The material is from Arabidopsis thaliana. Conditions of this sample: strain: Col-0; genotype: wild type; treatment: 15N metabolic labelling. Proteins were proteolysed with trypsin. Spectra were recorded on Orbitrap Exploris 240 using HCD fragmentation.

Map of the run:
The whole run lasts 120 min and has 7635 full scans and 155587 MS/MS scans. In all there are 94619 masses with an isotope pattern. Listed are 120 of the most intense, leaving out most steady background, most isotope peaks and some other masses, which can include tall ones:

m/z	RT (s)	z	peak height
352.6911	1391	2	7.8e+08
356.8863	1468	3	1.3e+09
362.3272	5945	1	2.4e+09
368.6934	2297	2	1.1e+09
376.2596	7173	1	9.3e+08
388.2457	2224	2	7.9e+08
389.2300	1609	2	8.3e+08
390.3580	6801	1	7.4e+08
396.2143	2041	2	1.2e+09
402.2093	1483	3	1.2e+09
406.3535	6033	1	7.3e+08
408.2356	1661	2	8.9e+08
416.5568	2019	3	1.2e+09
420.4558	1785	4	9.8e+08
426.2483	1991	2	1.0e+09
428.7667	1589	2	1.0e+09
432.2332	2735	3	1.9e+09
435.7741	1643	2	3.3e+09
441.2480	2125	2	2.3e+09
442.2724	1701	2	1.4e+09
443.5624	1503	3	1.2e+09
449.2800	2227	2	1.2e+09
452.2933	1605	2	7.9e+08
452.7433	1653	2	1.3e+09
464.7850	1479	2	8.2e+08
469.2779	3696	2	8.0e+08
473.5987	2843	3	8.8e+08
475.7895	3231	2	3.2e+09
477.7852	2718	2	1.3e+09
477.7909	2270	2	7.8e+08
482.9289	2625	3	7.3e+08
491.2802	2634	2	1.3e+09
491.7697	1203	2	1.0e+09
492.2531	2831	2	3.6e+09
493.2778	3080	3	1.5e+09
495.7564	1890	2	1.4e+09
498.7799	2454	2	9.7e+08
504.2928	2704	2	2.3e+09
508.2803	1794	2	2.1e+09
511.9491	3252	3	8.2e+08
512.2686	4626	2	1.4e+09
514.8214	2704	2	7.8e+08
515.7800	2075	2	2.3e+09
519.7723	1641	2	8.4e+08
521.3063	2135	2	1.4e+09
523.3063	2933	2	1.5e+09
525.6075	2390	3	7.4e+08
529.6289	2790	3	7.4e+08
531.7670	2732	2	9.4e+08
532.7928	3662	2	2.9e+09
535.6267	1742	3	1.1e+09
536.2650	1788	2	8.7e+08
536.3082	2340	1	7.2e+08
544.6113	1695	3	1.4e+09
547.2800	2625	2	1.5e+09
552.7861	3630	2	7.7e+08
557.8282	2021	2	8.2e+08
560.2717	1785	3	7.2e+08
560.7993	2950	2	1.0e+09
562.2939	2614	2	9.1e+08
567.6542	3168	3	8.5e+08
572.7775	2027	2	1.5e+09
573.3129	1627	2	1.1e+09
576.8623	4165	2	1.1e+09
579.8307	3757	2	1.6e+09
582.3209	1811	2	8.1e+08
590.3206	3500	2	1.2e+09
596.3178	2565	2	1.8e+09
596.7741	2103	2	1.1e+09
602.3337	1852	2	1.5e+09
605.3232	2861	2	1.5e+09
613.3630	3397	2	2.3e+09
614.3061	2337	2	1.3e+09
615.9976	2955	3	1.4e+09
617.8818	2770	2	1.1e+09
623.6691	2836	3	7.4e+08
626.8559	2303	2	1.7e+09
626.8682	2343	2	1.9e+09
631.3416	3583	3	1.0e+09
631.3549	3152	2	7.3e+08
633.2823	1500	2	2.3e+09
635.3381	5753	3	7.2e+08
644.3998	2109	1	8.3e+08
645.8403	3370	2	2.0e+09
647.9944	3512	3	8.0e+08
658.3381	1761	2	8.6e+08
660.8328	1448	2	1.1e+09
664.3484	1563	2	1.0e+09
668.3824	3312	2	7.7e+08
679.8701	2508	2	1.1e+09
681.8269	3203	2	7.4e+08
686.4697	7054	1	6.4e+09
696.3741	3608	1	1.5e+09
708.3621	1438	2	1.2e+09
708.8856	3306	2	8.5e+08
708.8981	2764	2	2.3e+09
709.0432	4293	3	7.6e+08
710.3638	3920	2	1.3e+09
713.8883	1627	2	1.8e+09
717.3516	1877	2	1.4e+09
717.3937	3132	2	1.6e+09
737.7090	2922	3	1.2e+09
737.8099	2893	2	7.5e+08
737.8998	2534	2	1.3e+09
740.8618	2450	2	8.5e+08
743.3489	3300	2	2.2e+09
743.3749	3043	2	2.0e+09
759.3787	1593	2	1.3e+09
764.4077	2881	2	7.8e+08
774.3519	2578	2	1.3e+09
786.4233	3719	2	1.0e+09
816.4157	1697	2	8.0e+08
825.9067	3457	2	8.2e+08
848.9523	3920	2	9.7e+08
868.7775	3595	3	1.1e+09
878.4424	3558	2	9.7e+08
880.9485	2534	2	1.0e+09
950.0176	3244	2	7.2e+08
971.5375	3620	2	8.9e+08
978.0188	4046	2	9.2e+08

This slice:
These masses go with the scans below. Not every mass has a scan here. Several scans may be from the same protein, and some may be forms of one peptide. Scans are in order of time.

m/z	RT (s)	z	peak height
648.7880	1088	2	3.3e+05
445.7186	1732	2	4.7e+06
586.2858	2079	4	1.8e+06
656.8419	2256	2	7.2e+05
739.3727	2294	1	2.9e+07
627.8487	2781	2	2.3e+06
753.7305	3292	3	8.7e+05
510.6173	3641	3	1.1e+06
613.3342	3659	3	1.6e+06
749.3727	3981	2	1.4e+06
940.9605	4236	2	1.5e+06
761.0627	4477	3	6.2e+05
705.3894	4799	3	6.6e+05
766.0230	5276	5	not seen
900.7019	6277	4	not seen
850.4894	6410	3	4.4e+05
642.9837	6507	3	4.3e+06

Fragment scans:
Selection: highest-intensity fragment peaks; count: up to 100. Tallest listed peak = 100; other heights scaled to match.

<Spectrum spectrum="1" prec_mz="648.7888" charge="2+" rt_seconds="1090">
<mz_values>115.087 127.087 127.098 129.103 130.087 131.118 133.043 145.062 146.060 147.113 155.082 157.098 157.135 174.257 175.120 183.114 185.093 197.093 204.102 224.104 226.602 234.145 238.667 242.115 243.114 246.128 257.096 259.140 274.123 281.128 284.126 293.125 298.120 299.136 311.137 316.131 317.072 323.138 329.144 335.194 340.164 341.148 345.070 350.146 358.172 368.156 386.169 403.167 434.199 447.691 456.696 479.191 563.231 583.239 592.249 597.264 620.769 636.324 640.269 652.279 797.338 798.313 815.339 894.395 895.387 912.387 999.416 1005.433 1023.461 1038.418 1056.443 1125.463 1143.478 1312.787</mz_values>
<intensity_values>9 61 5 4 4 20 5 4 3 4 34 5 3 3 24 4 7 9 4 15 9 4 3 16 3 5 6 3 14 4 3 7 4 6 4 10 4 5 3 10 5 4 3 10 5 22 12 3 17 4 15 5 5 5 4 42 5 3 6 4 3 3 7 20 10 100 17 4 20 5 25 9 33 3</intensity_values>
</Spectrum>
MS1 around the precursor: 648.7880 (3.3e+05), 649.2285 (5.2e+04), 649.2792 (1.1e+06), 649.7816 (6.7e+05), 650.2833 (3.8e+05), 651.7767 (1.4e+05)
What it could be:
1. LC[Carbamidomethyl]EEESDVTSK (confidence 90%)
Annotated peaks: y1-18 (129.103), y1-17 (130.087), imm. C(cam) (133.043), y1 (147.113), y2 (234.145), a2 (246.128), b2 (274.123), y3 (335.194), b3 (403.167), y10-18^2 (583.239), y10^2 (592.249), y6 (636.324), parent-17^2 (640.269), y8 (894.395), y9-18 (1005.433), y9 (1023.461)

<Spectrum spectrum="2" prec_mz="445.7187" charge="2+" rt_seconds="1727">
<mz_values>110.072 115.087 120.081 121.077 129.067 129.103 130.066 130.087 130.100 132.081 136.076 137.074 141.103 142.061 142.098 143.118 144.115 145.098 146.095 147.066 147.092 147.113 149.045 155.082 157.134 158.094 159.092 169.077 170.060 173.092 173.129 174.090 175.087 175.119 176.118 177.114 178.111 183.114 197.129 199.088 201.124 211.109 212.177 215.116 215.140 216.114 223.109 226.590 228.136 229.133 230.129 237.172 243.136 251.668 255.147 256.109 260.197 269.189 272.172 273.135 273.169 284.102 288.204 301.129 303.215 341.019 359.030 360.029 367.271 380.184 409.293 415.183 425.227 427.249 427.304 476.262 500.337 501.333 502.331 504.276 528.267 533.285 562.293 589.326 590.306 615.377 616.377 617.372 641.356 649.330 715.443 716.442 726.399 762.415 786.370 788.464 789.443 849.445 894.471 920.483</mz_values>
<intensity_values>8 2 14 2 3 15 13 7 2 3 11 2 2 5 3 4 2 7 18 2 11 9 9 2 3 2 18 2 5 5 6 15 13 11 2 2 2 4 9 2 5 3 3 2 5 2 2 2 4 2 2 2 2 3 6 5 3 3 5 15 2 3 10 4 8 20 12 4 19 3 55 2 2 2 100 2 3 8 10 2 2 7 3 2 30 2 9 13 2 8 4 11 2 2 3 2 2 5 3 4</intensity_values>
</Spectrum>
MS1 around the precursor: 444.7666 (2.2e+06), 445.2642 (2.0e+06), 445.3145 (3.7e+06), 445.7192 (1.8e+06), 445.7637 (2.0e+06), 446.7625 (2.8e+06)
What it could be:
1. NWGGGFPR (confidence 99%)
Annotated peaks: imm. F (120.081), y1-17 (158.094), imm. W (159.092), y1 (175.119), y2-17 (255.147), y2 (272.172), a2 (273.135), b2-17 (284.102), b2 (301.129), y7-17^2 (380.184), y4 (476.262), y5 (533.285), y6 (590.306)

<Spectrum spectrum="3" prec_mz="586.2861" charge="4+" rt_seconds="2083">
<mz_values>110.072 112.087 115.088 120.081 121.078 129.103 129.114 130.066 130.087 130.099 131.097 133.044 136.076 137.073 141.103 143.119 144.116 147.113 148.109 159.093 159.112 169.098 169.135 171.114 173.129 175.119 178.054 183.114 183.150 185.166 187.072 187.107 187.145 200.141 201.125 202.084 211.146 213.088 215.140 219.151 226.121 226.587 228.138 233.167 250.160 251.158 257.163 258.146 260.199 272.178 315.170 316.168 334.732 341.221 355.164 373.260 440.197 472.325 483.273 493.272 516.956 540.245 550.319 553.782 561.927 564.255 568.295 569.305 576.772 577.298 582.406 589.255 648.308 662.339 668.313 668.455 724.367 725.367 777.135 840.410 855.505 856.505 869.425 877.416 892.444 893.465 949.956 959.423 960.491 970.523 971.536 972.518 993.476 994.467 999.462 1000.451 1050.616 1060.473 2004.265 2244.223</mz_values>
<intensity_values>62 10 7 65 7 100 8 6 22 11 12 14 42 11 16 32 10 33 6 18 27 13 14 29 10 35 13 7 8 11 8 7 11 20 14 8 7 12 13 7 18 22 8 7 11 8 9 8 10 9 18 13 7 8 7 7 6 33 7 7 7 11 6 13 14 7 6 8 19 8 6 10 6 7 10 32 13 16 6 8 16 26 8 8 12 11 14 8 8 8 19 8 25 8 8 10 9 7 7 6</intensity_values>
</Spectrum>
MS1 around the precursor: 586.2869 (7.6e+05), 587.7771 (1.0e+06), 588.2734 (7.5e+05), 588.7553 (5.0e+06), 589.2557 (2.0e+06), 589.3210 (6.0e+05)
What it could be:
1. LGSVSDYC[Carbamidomethyl]VHHC[Carbamidomethyl]VC[Carbamidomethyl]PVVVVR (confidence 90%)
Annotated peaks: imm. H (110.072), imm. R-17 (112.087), imm. R (129.114), imm. C(cam) (133.044), imm. Y (136.076), a2 (143.119), b2 (171.114), y1 (175.119), y2-17 (257.163), b3 (258.146), y6^2 (334.732), y3 (373.260), y4 (472.325), y6 (668.455), y14^2 (892.444), y15^2 (949.956), y16^2 (993.476)

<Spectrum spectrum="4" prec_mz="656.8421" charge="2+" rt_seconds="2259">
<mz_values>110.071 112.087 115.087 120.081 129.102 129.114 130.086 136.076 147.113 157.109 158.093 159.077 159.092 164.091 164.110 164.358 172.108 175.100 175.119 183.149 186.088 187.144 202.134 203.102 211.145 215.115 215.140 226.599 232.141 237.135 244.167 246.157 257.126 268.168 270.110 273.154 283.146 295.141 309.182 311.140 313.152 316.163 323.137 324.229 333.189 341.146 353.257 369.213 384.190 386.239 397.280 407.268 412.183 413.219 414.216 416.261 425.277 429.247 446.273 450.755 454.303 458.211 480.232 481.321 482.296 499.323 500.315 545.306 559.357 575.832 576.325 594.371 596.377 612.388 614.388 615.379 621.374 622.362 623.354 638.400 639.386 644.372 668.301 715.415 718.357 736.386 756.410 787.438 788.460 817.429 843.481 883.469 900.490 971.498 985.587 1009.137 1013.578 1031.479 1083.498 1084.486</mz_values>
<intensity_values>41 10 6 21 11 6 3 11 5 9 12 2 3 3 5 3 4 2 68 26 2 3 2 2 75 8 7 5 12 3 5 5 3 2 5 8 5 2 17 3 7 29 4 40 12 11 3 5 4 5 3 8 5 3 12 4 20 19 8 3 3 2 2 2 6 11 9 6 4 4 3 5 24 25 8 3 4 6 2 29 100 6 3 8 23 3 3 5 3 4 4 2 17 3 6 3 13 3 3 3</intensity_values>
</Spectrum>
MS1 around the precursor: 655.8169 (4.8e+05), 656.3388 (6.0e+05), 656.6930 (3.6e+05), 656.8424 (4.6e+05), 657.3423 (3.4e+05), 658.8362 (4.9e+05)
What it could be: no reliable match

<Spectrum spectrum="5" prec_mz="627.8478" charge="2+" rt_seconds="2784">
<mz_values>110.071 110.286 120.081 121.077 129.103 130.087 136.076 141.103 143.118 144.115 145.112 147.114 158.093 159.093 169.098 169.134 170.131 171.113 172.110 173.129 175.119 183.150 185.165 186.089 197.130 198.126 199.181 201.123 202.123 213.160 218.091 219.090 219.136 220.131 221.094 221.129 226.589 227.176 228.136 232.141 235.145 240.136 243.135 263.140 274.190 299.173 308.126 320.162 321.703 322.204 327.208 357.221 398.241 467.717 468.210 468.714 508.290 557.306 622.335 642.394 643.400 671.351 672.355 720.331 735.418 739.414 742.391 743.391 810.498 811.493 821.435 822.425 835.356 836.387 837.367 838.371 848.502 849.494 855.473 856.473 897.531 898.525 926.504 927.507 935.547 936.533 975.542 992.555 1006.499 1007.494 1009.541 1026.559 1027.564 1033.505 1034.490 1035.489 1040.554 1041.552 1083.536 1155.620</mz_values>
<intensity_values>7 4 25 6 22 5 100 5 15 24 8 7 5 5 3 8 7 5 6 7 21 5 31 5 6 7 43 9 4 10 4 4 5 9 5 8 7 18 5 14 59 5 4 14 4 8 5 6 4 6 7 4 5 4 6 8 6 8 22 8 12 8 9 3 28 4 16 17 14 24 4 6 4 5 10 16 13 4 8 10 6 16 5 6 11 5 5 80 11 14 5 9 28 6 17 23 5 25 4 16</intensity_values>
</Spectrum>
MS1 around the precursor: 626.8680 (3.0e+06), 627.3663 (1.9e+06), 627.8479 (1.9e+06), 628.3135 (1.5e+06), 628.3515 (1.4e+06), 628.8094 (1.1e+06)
What it could be:
1. VYGSLLNAYVR (confidence 99%)
Annotated peaks: imm. Y (136.076), y1-17 (158.093), y1 (175.119), a2 (235.145), b2 (263.140), y2 (274.190), int. LNA (299.173), int. YGS (308.126), b3 (320.162), y4 (508.290), y5 (622.335), y6 (735.418), y7 (848.502), y9 (992.555), y10 (1155.620)

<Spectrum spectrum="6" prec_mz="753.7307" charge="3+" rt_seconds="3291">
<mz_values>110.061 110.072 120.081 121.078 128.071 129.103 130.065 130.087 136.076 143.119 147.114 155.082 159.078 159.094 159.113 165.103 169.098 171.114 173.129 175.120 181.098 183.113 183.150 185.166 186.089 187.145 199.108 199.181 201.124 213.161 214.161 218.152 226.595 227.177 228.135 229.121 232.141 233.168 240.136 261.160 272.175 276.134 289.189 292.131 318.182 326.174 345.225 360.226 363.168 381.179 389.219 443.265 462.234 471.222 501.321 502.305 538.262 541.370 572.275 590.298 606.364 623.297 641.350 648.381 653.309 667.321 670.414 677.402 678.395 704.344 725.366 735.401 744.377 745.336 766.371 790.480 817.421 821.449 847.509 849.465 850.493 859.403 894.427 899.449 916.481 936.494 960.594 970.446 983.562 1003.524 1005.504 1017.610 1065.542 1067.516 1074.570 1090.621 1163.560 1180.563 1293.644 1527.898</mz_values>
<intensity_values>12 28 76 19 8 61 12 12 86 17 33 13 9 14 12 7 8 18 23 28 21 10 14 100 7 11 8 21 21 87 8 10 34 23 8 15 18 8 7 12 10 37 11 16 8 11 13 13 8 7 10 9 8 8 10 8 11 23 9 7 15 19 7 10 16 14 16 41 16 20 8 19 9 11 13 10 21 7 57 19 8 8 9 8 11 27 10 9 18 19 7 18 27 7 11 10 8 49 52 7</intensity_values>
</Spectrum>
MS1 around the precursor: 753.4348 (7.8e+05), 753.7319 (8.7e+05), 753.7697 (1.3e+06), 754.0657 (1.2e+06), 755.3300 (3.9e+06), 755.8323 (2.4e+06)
What it could be:
1. ISLM[Oxidation]EKPELGAASVLNQWEK (confidence 90%)
Annotated peaks: y1-18 (129.103), y1-17 (130.087), y1 (147.114), imm. W (159.094), a2 (173.129), b2-18 (183.113), b2 (201.124), y3 (462.234), b5-18 (572.275), y4 (590.298), y5 (704.344), y6 (817.421), y7-17 (899.449), y7 (916.481), y8 (1003.524), y9 (1074.570)

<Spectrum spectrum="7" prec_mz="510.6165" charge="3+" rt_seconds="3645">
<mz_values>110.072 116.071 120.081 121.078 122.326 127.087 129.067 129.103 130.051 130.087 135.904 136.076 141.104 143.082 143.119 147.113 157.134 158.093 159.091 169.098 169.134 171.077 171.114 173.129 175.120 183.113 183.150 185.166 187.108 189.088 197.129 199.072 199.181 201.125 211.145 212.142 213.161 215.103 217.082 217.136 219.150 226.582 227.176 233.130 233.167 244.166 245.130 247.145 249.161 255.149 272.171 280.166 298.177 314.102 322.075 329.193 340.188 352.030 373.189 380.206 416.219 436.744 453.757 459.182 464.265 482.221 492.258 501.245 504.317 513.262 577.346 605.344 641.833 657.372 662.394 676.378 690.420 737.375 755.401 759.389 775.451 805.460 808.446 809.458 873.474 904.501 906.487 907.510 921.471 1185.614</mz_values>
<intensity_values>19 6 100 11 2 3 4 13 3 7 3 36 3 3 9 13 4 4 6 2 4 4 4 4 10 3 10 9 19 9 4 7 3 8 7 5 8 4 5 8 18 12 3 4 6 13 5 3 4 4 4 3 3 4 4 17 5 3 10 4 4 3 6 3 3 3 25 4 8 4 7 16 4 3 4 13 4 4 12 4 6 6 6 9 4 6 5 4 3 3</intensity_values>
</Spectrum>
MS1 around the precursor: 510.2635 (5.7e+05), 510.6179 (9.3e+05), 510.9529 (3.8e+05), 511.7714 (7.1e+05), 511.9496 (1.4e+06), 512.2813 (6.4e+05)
What it could be:
1. QSLSPLEVALYGPR (confidence 99%)
Annotated peaks: imm. Y (136.076), y1-17 (158.093), y1 (175.120), b2-17 (199.072), y2-17 (255.149), y2 (272.171), int. LSP-18 (280.166), int. LSP (298.177), y3 (329.193), int. PLE (340.188), b4 (416.219), y4 (492.258), b5 (513.262), y5 (605.344), y6 (676.378), b7-18 (737.375), b7 (755.401), y7 (775.451), y8 (904.501)

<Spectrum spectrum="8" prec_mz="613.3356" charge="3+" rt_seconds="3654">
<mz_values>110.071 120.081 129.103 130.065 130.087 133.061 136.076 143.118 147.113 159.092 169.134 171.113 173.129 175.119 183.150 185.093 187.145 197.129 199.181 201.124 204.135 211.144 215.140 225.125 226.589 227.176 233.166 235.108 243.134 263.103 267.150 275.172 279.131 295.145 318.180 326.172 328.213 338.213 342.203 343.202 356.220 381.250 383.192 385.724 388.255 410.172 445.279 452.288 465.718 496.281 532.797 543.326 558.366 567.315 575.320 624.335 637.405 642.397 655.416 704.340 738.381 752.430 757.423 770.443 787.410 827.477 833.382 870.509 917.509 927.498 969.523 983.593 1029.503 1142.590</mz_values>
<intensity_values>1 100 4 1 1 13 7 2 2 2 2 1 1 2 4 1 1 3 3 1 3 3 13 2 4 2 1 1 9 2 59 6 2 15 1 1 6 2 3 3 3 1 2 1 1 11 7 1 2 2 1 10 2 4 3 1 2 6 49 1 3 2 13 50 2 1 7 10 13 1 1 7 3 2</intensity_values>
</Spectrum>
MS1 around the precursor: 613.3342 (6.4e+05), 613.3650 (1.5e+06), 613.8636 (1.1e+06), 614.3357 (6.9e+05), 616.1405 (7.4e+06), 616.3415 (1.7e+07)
What it could be:
1. IPYHYLLSLYGSLGNK (confidence 90%)
Annotated peaks: imm. H (110.071), y1-18 (129.103), y1-17 (130.087), imm. Y (136.076), y1 (147.113), a2 (183.150), b2 (211.144), y3 (318.180), y6 (575.320), y7 (738.381), b6 (787.410), b8-18 (969.523)
Probably co-isolated: EIIIDVPLASR, 2+, precursor 613.36. Ions: y1 (175.119), b2 (243.134), b3 (356.220), y5 (543.326), y6 (642.397), y7 (757.423), y8 (870.509), y9 (983.593)

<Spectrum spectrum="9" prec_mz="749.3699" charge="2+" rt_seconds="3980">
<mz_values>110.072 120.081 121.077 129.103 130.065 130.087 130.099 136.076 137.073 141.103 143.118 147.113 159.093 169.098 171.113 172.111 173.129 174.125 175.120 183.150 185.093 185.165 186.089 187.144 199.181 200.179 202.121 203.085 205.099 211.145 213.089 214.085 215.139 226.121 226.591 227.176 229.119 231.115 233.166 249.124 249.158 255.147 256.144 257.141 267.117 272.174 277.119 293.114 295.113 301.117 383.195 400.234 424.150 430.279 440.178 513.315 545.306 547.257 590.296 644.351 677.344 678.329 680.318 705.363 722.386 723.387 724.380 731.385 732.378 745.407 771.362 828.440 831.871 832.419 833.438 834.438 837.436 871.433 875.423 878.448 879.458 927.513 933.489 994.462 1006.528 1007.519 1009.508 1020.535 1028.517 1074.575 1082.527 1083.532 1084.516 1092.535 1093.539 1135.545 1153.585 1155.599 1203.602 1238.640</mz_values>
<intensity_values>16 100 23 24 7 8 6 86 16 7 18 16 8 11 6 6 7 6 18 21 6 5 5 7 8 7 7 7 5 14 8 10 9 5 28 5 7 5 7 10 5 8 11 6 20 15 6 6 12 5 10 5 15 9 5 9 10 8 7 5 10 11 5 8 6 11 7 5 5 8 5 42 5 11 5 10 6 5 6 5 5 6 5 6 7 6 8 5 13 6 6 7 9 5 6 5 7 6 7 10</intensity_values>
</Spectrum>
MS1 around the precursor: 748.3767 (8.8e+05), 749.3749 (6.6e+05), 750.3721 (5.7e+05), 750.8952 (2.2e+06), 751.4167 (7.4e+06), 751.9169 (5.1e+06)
What it could be:
1. MYEFVPWN[Deamidated]GVVR (confidence 95%)
Annotated peaks: imm. F (120.081), imm. Y (136.076), imm. W (159.093), y1 (175.120), a2 (267.117), b2 (295.113), b3 (424.150), y4 (430.279), y5 (545.306), y6 (731.385), y7 (828.440), y8 (927.513), y9 (1074.575)

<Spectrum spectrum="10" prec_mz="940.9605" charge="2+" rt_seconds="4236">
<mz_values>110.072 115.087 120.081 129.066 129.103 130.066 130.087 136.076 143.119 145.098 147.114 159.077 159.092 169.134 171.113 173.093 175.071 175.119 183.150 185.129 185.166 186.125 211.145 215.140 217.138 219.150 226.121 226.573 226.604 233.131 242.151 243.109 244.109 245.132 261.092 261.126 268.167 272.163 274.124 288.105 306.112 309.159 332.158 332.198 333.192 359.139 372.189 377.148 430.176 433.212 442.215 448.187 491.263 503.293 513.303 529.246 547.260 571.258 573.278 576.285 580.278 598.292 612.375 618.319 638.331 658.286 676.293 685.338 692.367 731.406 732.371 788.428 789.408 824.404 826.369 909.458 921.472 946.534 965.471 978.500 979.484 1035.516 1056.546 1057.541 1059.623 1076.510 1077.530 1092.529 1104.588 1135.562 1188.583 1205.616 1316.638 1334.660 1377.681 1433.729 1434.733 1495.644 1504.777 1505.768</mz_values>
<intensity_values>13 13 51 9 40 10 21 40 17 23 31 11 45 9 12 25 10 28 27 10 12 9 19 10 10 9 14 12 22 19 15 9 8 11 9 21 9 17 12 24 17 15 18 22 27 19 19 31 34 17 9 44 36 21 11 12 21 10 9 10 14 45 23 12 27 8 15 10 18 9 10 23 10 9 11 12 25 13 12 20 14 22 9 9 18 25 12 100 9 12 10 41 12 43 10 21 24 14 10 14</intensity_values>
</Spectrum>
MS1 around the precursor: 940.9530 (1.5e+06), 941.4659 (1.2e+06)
What it could be:
1. SSMAAVEIGGGPWFGTWK (confidence 99%)
Annotated peaks: imm. F (120.081), y1-18 (129.103), y1-17 (130.087), int. AV-28 (143.119), y1 (147.114), int. GT (159.077), imm. W (159.092), int. AV (171.113), b2 (175.071), int. AAV (242.151), int. MAA (274.124), b3-18 (288.105), b3 (306.112), y2 (333.192), b4-18 (359.139), b4 (377.148), b5-18 (430.176), b5 (448.187), y4 (491.263), b6-18 (529.246), b6 (547.260), y5 (638.331), b7-18 (658.286), b7 (676.293), y6 (824.404), y7 (921.472), y8 (978.500), y9 (1035.516), y10 (1092.529), y11-17 (1188.583), y11 (1205.616), y12-18 (1316.638), y12 (1334.660), y13 (1433.729), y13 iso1 (1434.733), y14 (1504.777), y14 iso1 (1505.768)

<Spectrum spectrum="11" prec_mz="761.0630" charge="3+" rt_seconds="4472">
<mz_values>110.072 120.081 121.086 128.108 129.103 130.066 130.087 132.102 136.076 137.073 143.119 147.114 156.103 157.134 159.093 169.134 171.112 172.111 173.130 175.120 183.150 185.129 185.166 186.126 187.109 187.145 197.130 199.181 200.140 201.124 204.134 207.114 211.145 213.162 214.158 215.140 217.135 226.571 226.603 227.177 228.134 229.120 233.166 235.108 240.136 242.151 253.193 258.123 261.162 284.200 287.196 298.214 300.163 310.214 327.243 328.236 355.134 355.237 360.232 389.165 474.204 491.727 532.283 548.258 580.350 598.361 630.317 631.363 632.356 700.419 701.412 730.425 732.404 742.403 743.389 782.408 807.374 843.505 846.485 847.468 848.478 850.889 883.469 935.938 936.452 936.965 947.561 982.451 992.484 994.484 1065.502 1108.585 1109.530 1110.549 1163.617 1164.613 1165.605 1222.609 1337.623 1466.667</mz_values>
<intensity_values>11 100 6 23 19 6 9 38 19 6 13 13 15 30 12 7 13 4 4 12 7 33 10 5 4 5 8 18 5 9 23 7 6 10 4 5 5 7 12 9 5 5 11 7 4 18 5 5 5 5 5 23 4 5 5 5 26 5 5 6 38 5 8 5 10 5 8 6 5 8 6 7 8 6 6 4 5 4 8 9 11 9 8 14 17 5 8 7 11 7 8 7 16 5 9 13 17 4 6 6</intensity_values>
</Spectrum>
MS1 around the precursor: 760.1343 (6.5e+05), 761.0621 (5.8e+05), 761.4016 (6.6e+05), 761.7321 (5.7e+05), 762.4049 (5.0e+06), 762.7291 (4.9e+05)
What it could be:
1. ALIIGISFEDIDFDKDDAVGK (confidence 99%)
Annotated peaks: imm. F (120.081), imm. F iso1 (121.086), y1-18 (129.103), y1-17 (130.087), y1 (147.114), a2 (157.134), b2 (185.129), y2-18 (186.126), y2-17 (187.109), y2 (204.134), int. AVG (228.134), int. IIG (284.200), b3 (298.214), y14^2 (807.374), y15^2 (850.889), y17^2 (935.938), y18^2 (992.484), y9 (994.484), y10 (1109.530), y11 (1222.609), y12 (1337.623), y13 (1466.667)

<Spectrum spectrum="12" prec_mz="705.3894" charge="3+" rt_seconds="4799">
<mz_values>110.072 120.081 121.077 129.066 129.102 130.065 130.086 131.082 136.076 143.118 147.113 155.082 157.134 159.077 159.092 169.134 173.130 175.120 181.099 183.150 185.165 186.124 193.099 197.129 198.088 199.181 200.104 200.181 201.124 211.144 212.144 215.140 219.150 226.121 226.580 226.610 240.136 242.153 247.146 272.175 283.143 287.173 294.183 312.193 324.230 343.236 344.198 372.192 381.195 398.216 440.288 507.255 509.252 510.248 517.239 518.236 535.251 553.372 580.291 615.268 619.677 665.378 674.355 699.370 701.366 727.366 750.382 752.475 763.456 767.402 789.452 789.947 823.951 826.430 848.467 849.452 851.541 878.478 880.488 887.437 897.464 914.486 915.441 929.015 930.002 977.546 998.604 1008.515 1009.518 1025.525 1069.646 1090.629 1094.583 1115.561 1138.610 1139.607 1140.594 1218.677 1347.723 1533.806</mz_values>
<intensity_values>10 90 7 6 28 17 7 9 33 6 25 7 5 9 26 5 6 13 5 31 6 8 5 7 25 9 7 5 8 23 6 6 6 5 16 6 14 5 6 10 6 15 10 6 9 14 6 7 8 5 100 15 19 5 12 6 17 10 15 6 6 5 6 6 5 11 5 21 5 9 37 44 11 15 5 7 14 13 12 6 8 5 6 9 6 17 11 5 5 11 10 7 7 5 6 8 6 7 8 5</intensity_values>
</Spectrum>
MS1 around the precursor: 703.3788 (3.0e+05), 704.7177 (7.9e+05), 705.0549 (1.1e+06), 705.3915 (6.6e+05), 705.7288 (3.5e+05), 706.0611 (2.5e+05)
What it could be:
1. GSIPLLWEQIVDLSYKPR (confidence 90%)
Annotated peaks: imm. Y (136.076), imm. W (159.092), y1 (175.120), b3-18 (240.136), y2 (272.175), y15^3 (619.677), y11^2 (674.355), y6 (763.456), y12^2 (767.402), y13^2 (823.951), y7 (878.478), y14^2 (880.488), y15^2 (929.015), y8 (977.546), y9 (1090.629), y10 (1218.677), y11 (1347.723), y12 (1533.806)

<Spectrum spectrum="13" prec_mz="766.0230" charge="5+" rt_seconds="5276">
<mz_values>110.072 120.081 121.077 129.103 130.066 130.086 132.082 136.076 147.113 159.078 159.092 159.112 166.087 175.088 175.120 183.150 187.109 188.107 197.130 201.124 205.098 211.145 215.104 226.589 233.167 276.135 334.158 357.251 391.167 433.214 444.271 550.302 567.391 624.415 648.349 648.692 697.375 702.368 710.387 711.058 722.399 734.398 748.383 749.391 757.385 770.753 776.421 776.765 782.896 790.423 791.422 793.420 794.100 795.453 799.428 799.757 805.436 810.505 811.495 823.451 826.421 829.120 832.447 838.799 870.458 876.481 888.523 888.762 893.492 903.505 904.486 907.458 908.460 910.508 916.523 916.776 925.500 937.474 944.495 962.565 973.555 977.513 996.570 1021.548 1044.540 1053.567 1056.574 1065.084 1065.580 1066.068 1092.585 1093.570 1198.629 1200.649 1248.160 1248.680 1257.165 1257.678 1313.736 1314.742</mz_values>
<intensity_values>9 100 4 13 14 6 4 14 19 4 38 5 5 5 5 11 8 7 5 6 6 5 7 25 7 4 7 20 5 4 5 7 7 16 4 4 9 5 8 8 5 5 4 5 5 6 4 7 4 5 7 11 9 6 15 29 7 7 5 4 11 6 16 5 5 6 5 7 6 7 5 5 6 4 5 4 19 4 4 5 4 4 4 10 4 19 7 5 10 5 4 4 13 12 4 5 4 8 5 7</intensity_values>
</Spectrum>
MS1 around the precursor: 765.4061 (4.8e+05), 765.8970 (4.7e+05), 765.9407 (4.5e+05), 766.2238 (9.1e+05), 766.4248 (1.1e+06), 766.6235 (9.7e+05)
What it could be:
1. WAVDHYIRPGDAVVLLHVSPTSVLFGADWGPLPLK (confidence 90%)
Annotated peaks: imm. H (110.072), imm. F (120.081), y1-18 (129.103), y1-17 (130.086), imm. Y (136.076), y1 (147.113), imm. W (159.092), int. VS-28 (159.112), int. PL-28 (183.150), int. VS (187.109), int. FG (205.098), int. PL (211.145), int. VD (215.104), int. FGA (276.135), y3 (357.251), int. FGAD (391.167), y5 (567.391), y6 (624.415), b17^3 (648.349), b19^3 (710.387), b21^3 (776.421), b14^2 (790.423), b22^3 (805.436), y7 (810.505), b16^2 (903.505), y8 (925.500), y9 (996.570), b18^2 (1021.548), y10 (1053.567), b19-17^2 (1056.574), b19^2 (1065.084), b19^2 iso1 (1065.580), b22-18^2 (1198.629), y11 (1200.649), b23-18^2 (1248.160), b23-17^2 (1248.680), b23^2 (1257.165), y12 (1313.736), y12 iso1 (1314.742)

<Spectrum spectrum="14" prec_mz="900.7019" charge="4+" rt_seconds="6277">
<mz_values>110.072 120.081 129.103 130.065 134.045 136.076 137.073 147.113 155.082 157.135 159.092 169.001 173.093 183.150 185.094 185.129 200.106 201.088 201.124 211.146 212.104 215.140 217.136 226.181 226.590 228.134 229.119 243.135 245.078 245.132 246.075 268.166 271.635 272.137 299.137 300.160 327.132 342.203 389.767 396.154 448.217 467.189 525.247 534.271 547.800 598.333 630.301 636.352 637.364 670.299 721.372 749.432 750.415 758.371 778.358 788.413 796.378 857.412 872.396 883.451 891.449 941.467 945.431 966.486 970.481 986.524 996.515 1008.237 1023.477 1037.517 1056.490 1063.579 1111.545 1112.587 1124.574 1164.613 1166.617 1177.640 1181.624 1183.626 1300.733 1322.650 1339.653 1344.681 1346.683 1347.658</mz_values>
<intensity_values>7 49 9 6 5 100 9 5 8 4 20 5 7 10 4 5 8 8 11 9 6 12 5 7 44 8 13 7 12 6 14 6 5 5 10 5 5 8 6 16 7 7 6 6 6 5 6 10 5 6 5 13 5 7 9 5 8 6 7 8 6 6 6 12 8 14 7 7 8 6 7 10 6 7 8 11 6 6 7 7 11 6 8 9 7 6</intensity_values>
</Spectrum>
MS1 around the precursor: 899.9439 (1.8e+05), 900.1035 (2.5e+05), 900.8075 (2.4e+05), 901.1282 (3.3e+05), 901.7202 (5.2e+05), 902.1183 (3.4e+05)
What it could be: not identified

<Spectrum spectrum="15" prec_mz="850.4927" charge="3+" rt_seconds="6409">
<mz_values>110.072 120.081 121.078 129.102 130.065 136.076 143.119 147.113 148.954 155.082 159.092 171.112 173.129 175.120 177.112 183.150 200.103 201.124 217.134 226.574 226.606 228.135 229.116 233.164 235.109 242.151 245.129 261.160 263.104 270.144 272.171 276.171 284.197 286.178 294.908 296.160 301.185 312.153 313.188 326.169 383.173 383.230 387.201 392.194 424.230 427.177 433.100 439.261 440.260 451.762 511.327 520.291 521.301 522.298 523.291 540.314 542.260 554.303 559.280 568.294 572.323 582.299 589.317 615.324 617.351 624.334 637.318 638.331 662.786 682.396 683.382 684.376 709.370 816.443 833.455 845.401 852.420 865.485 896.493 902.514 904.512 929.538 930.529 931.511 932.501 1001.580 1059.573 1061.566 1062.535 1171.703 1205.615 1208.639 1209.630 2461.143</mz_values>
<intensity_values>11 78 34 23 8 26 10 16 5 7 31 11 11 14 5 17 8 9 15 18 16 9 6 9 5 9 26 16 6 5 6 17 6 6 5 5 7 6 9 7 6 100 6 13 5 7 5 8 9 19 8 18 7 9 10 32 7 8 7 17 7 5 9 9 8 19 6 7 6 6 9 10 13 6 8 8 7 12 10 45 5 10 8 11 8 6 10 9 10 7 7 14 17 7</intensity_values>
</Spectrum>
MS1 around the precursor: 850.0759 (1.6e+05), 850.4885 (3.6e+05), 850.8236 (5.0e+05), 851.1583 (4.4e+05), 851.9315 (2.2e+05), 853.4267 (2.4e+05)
What it could be:
1. QALQVPLDLESALGLVPFFKPPGL (confidence 90%)
Annotated peaks: imm. F (120.081), y2-18 (171.112), b2 (200.103), int. ALG (242.151), int. LGL (284.197), y3 (286.178), b3-17 (296.160), b3 (313.188), int. PLD (326.169), y4 (383.230), y8^2 (451.762), y5 (511.327), int. PFFK (520.291), b5-18 (522.298), b5-17 (523.291), b5 (540.314), int. PFFKP (617.351), b8 (865.485), y8 (902.514), y9 (1001.580), y11 (1171.703)

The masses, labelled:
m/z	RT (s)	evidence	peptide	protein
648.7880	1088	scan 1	LC[Carbamidomethyl]EEESDVTSK	At1g02150
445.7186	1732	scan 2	NWGGGFPR	VTE1
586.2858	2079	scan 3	LGSVSDYC[Carbamidomethyl]VHHC[Carbamidomethyl]VC[Carbamidomethyl]PVVVVR	PHOS32 (or a close relative)
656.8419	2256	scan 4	unknown	-
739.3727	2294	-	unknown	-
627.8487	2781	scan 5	VYGSLLNAYVR	At1g02150
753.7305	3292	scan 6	ISLM[Oxidation]EKPELGAASVLNQWEK	At1g02150
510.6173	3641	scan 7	QSLSPLEVALYGPR	VTE1
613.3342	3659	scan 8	IPYHYLLSLYGSLGNK	At1g02150
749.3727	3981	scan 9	MYEFVPWN[Deamidated]GVVR	VTE1
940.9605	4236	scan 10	SSMAAVEIGGGPWFGTWK	VTE1
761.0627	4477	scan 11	ALIIGISFEDIDFDKDDAVGK	NCL
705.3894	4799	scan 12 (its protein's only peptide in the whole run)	GSIPLLWEQIVDLSYKPR	SAC8 (rests on one peptide)
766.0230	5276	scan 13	WAVDHYIRPGDAVVLLHVSPTSVLFGADWGPLPLK	PHOS32
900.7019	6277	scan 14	unknown	-
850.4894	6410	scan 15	QALQVPLDLESALGLVPFFKPPGL	VTE1
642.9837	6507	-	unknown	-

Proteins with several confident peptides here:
- Scans 1, 5, 6 and 8: 4 peptides of Pentatricopeptide repeat-containing protein At1g02150 (At1g02150, Q8LPS6). These scans cover residues 73-92, 171-181, 311-326 and 463-473 of its 524 residues.
- Scans 2, 7, 9, 10 and 15: 5 peptides of Tocopherol cyclase, chloroplastic (VTE1, Q94FY7). These scans cover residues 121-134, 293-300, 349-360, 436-453 and 465-488 of its 488 residues.
- Scans 3 and 13: 2 peptides of Universal stress protein PHOS32 (PHOS32, Q8VYN9). These scans cover residues 66-100 and 184-203 of its 242 residues. 1 of the peptides could also come from a close relative.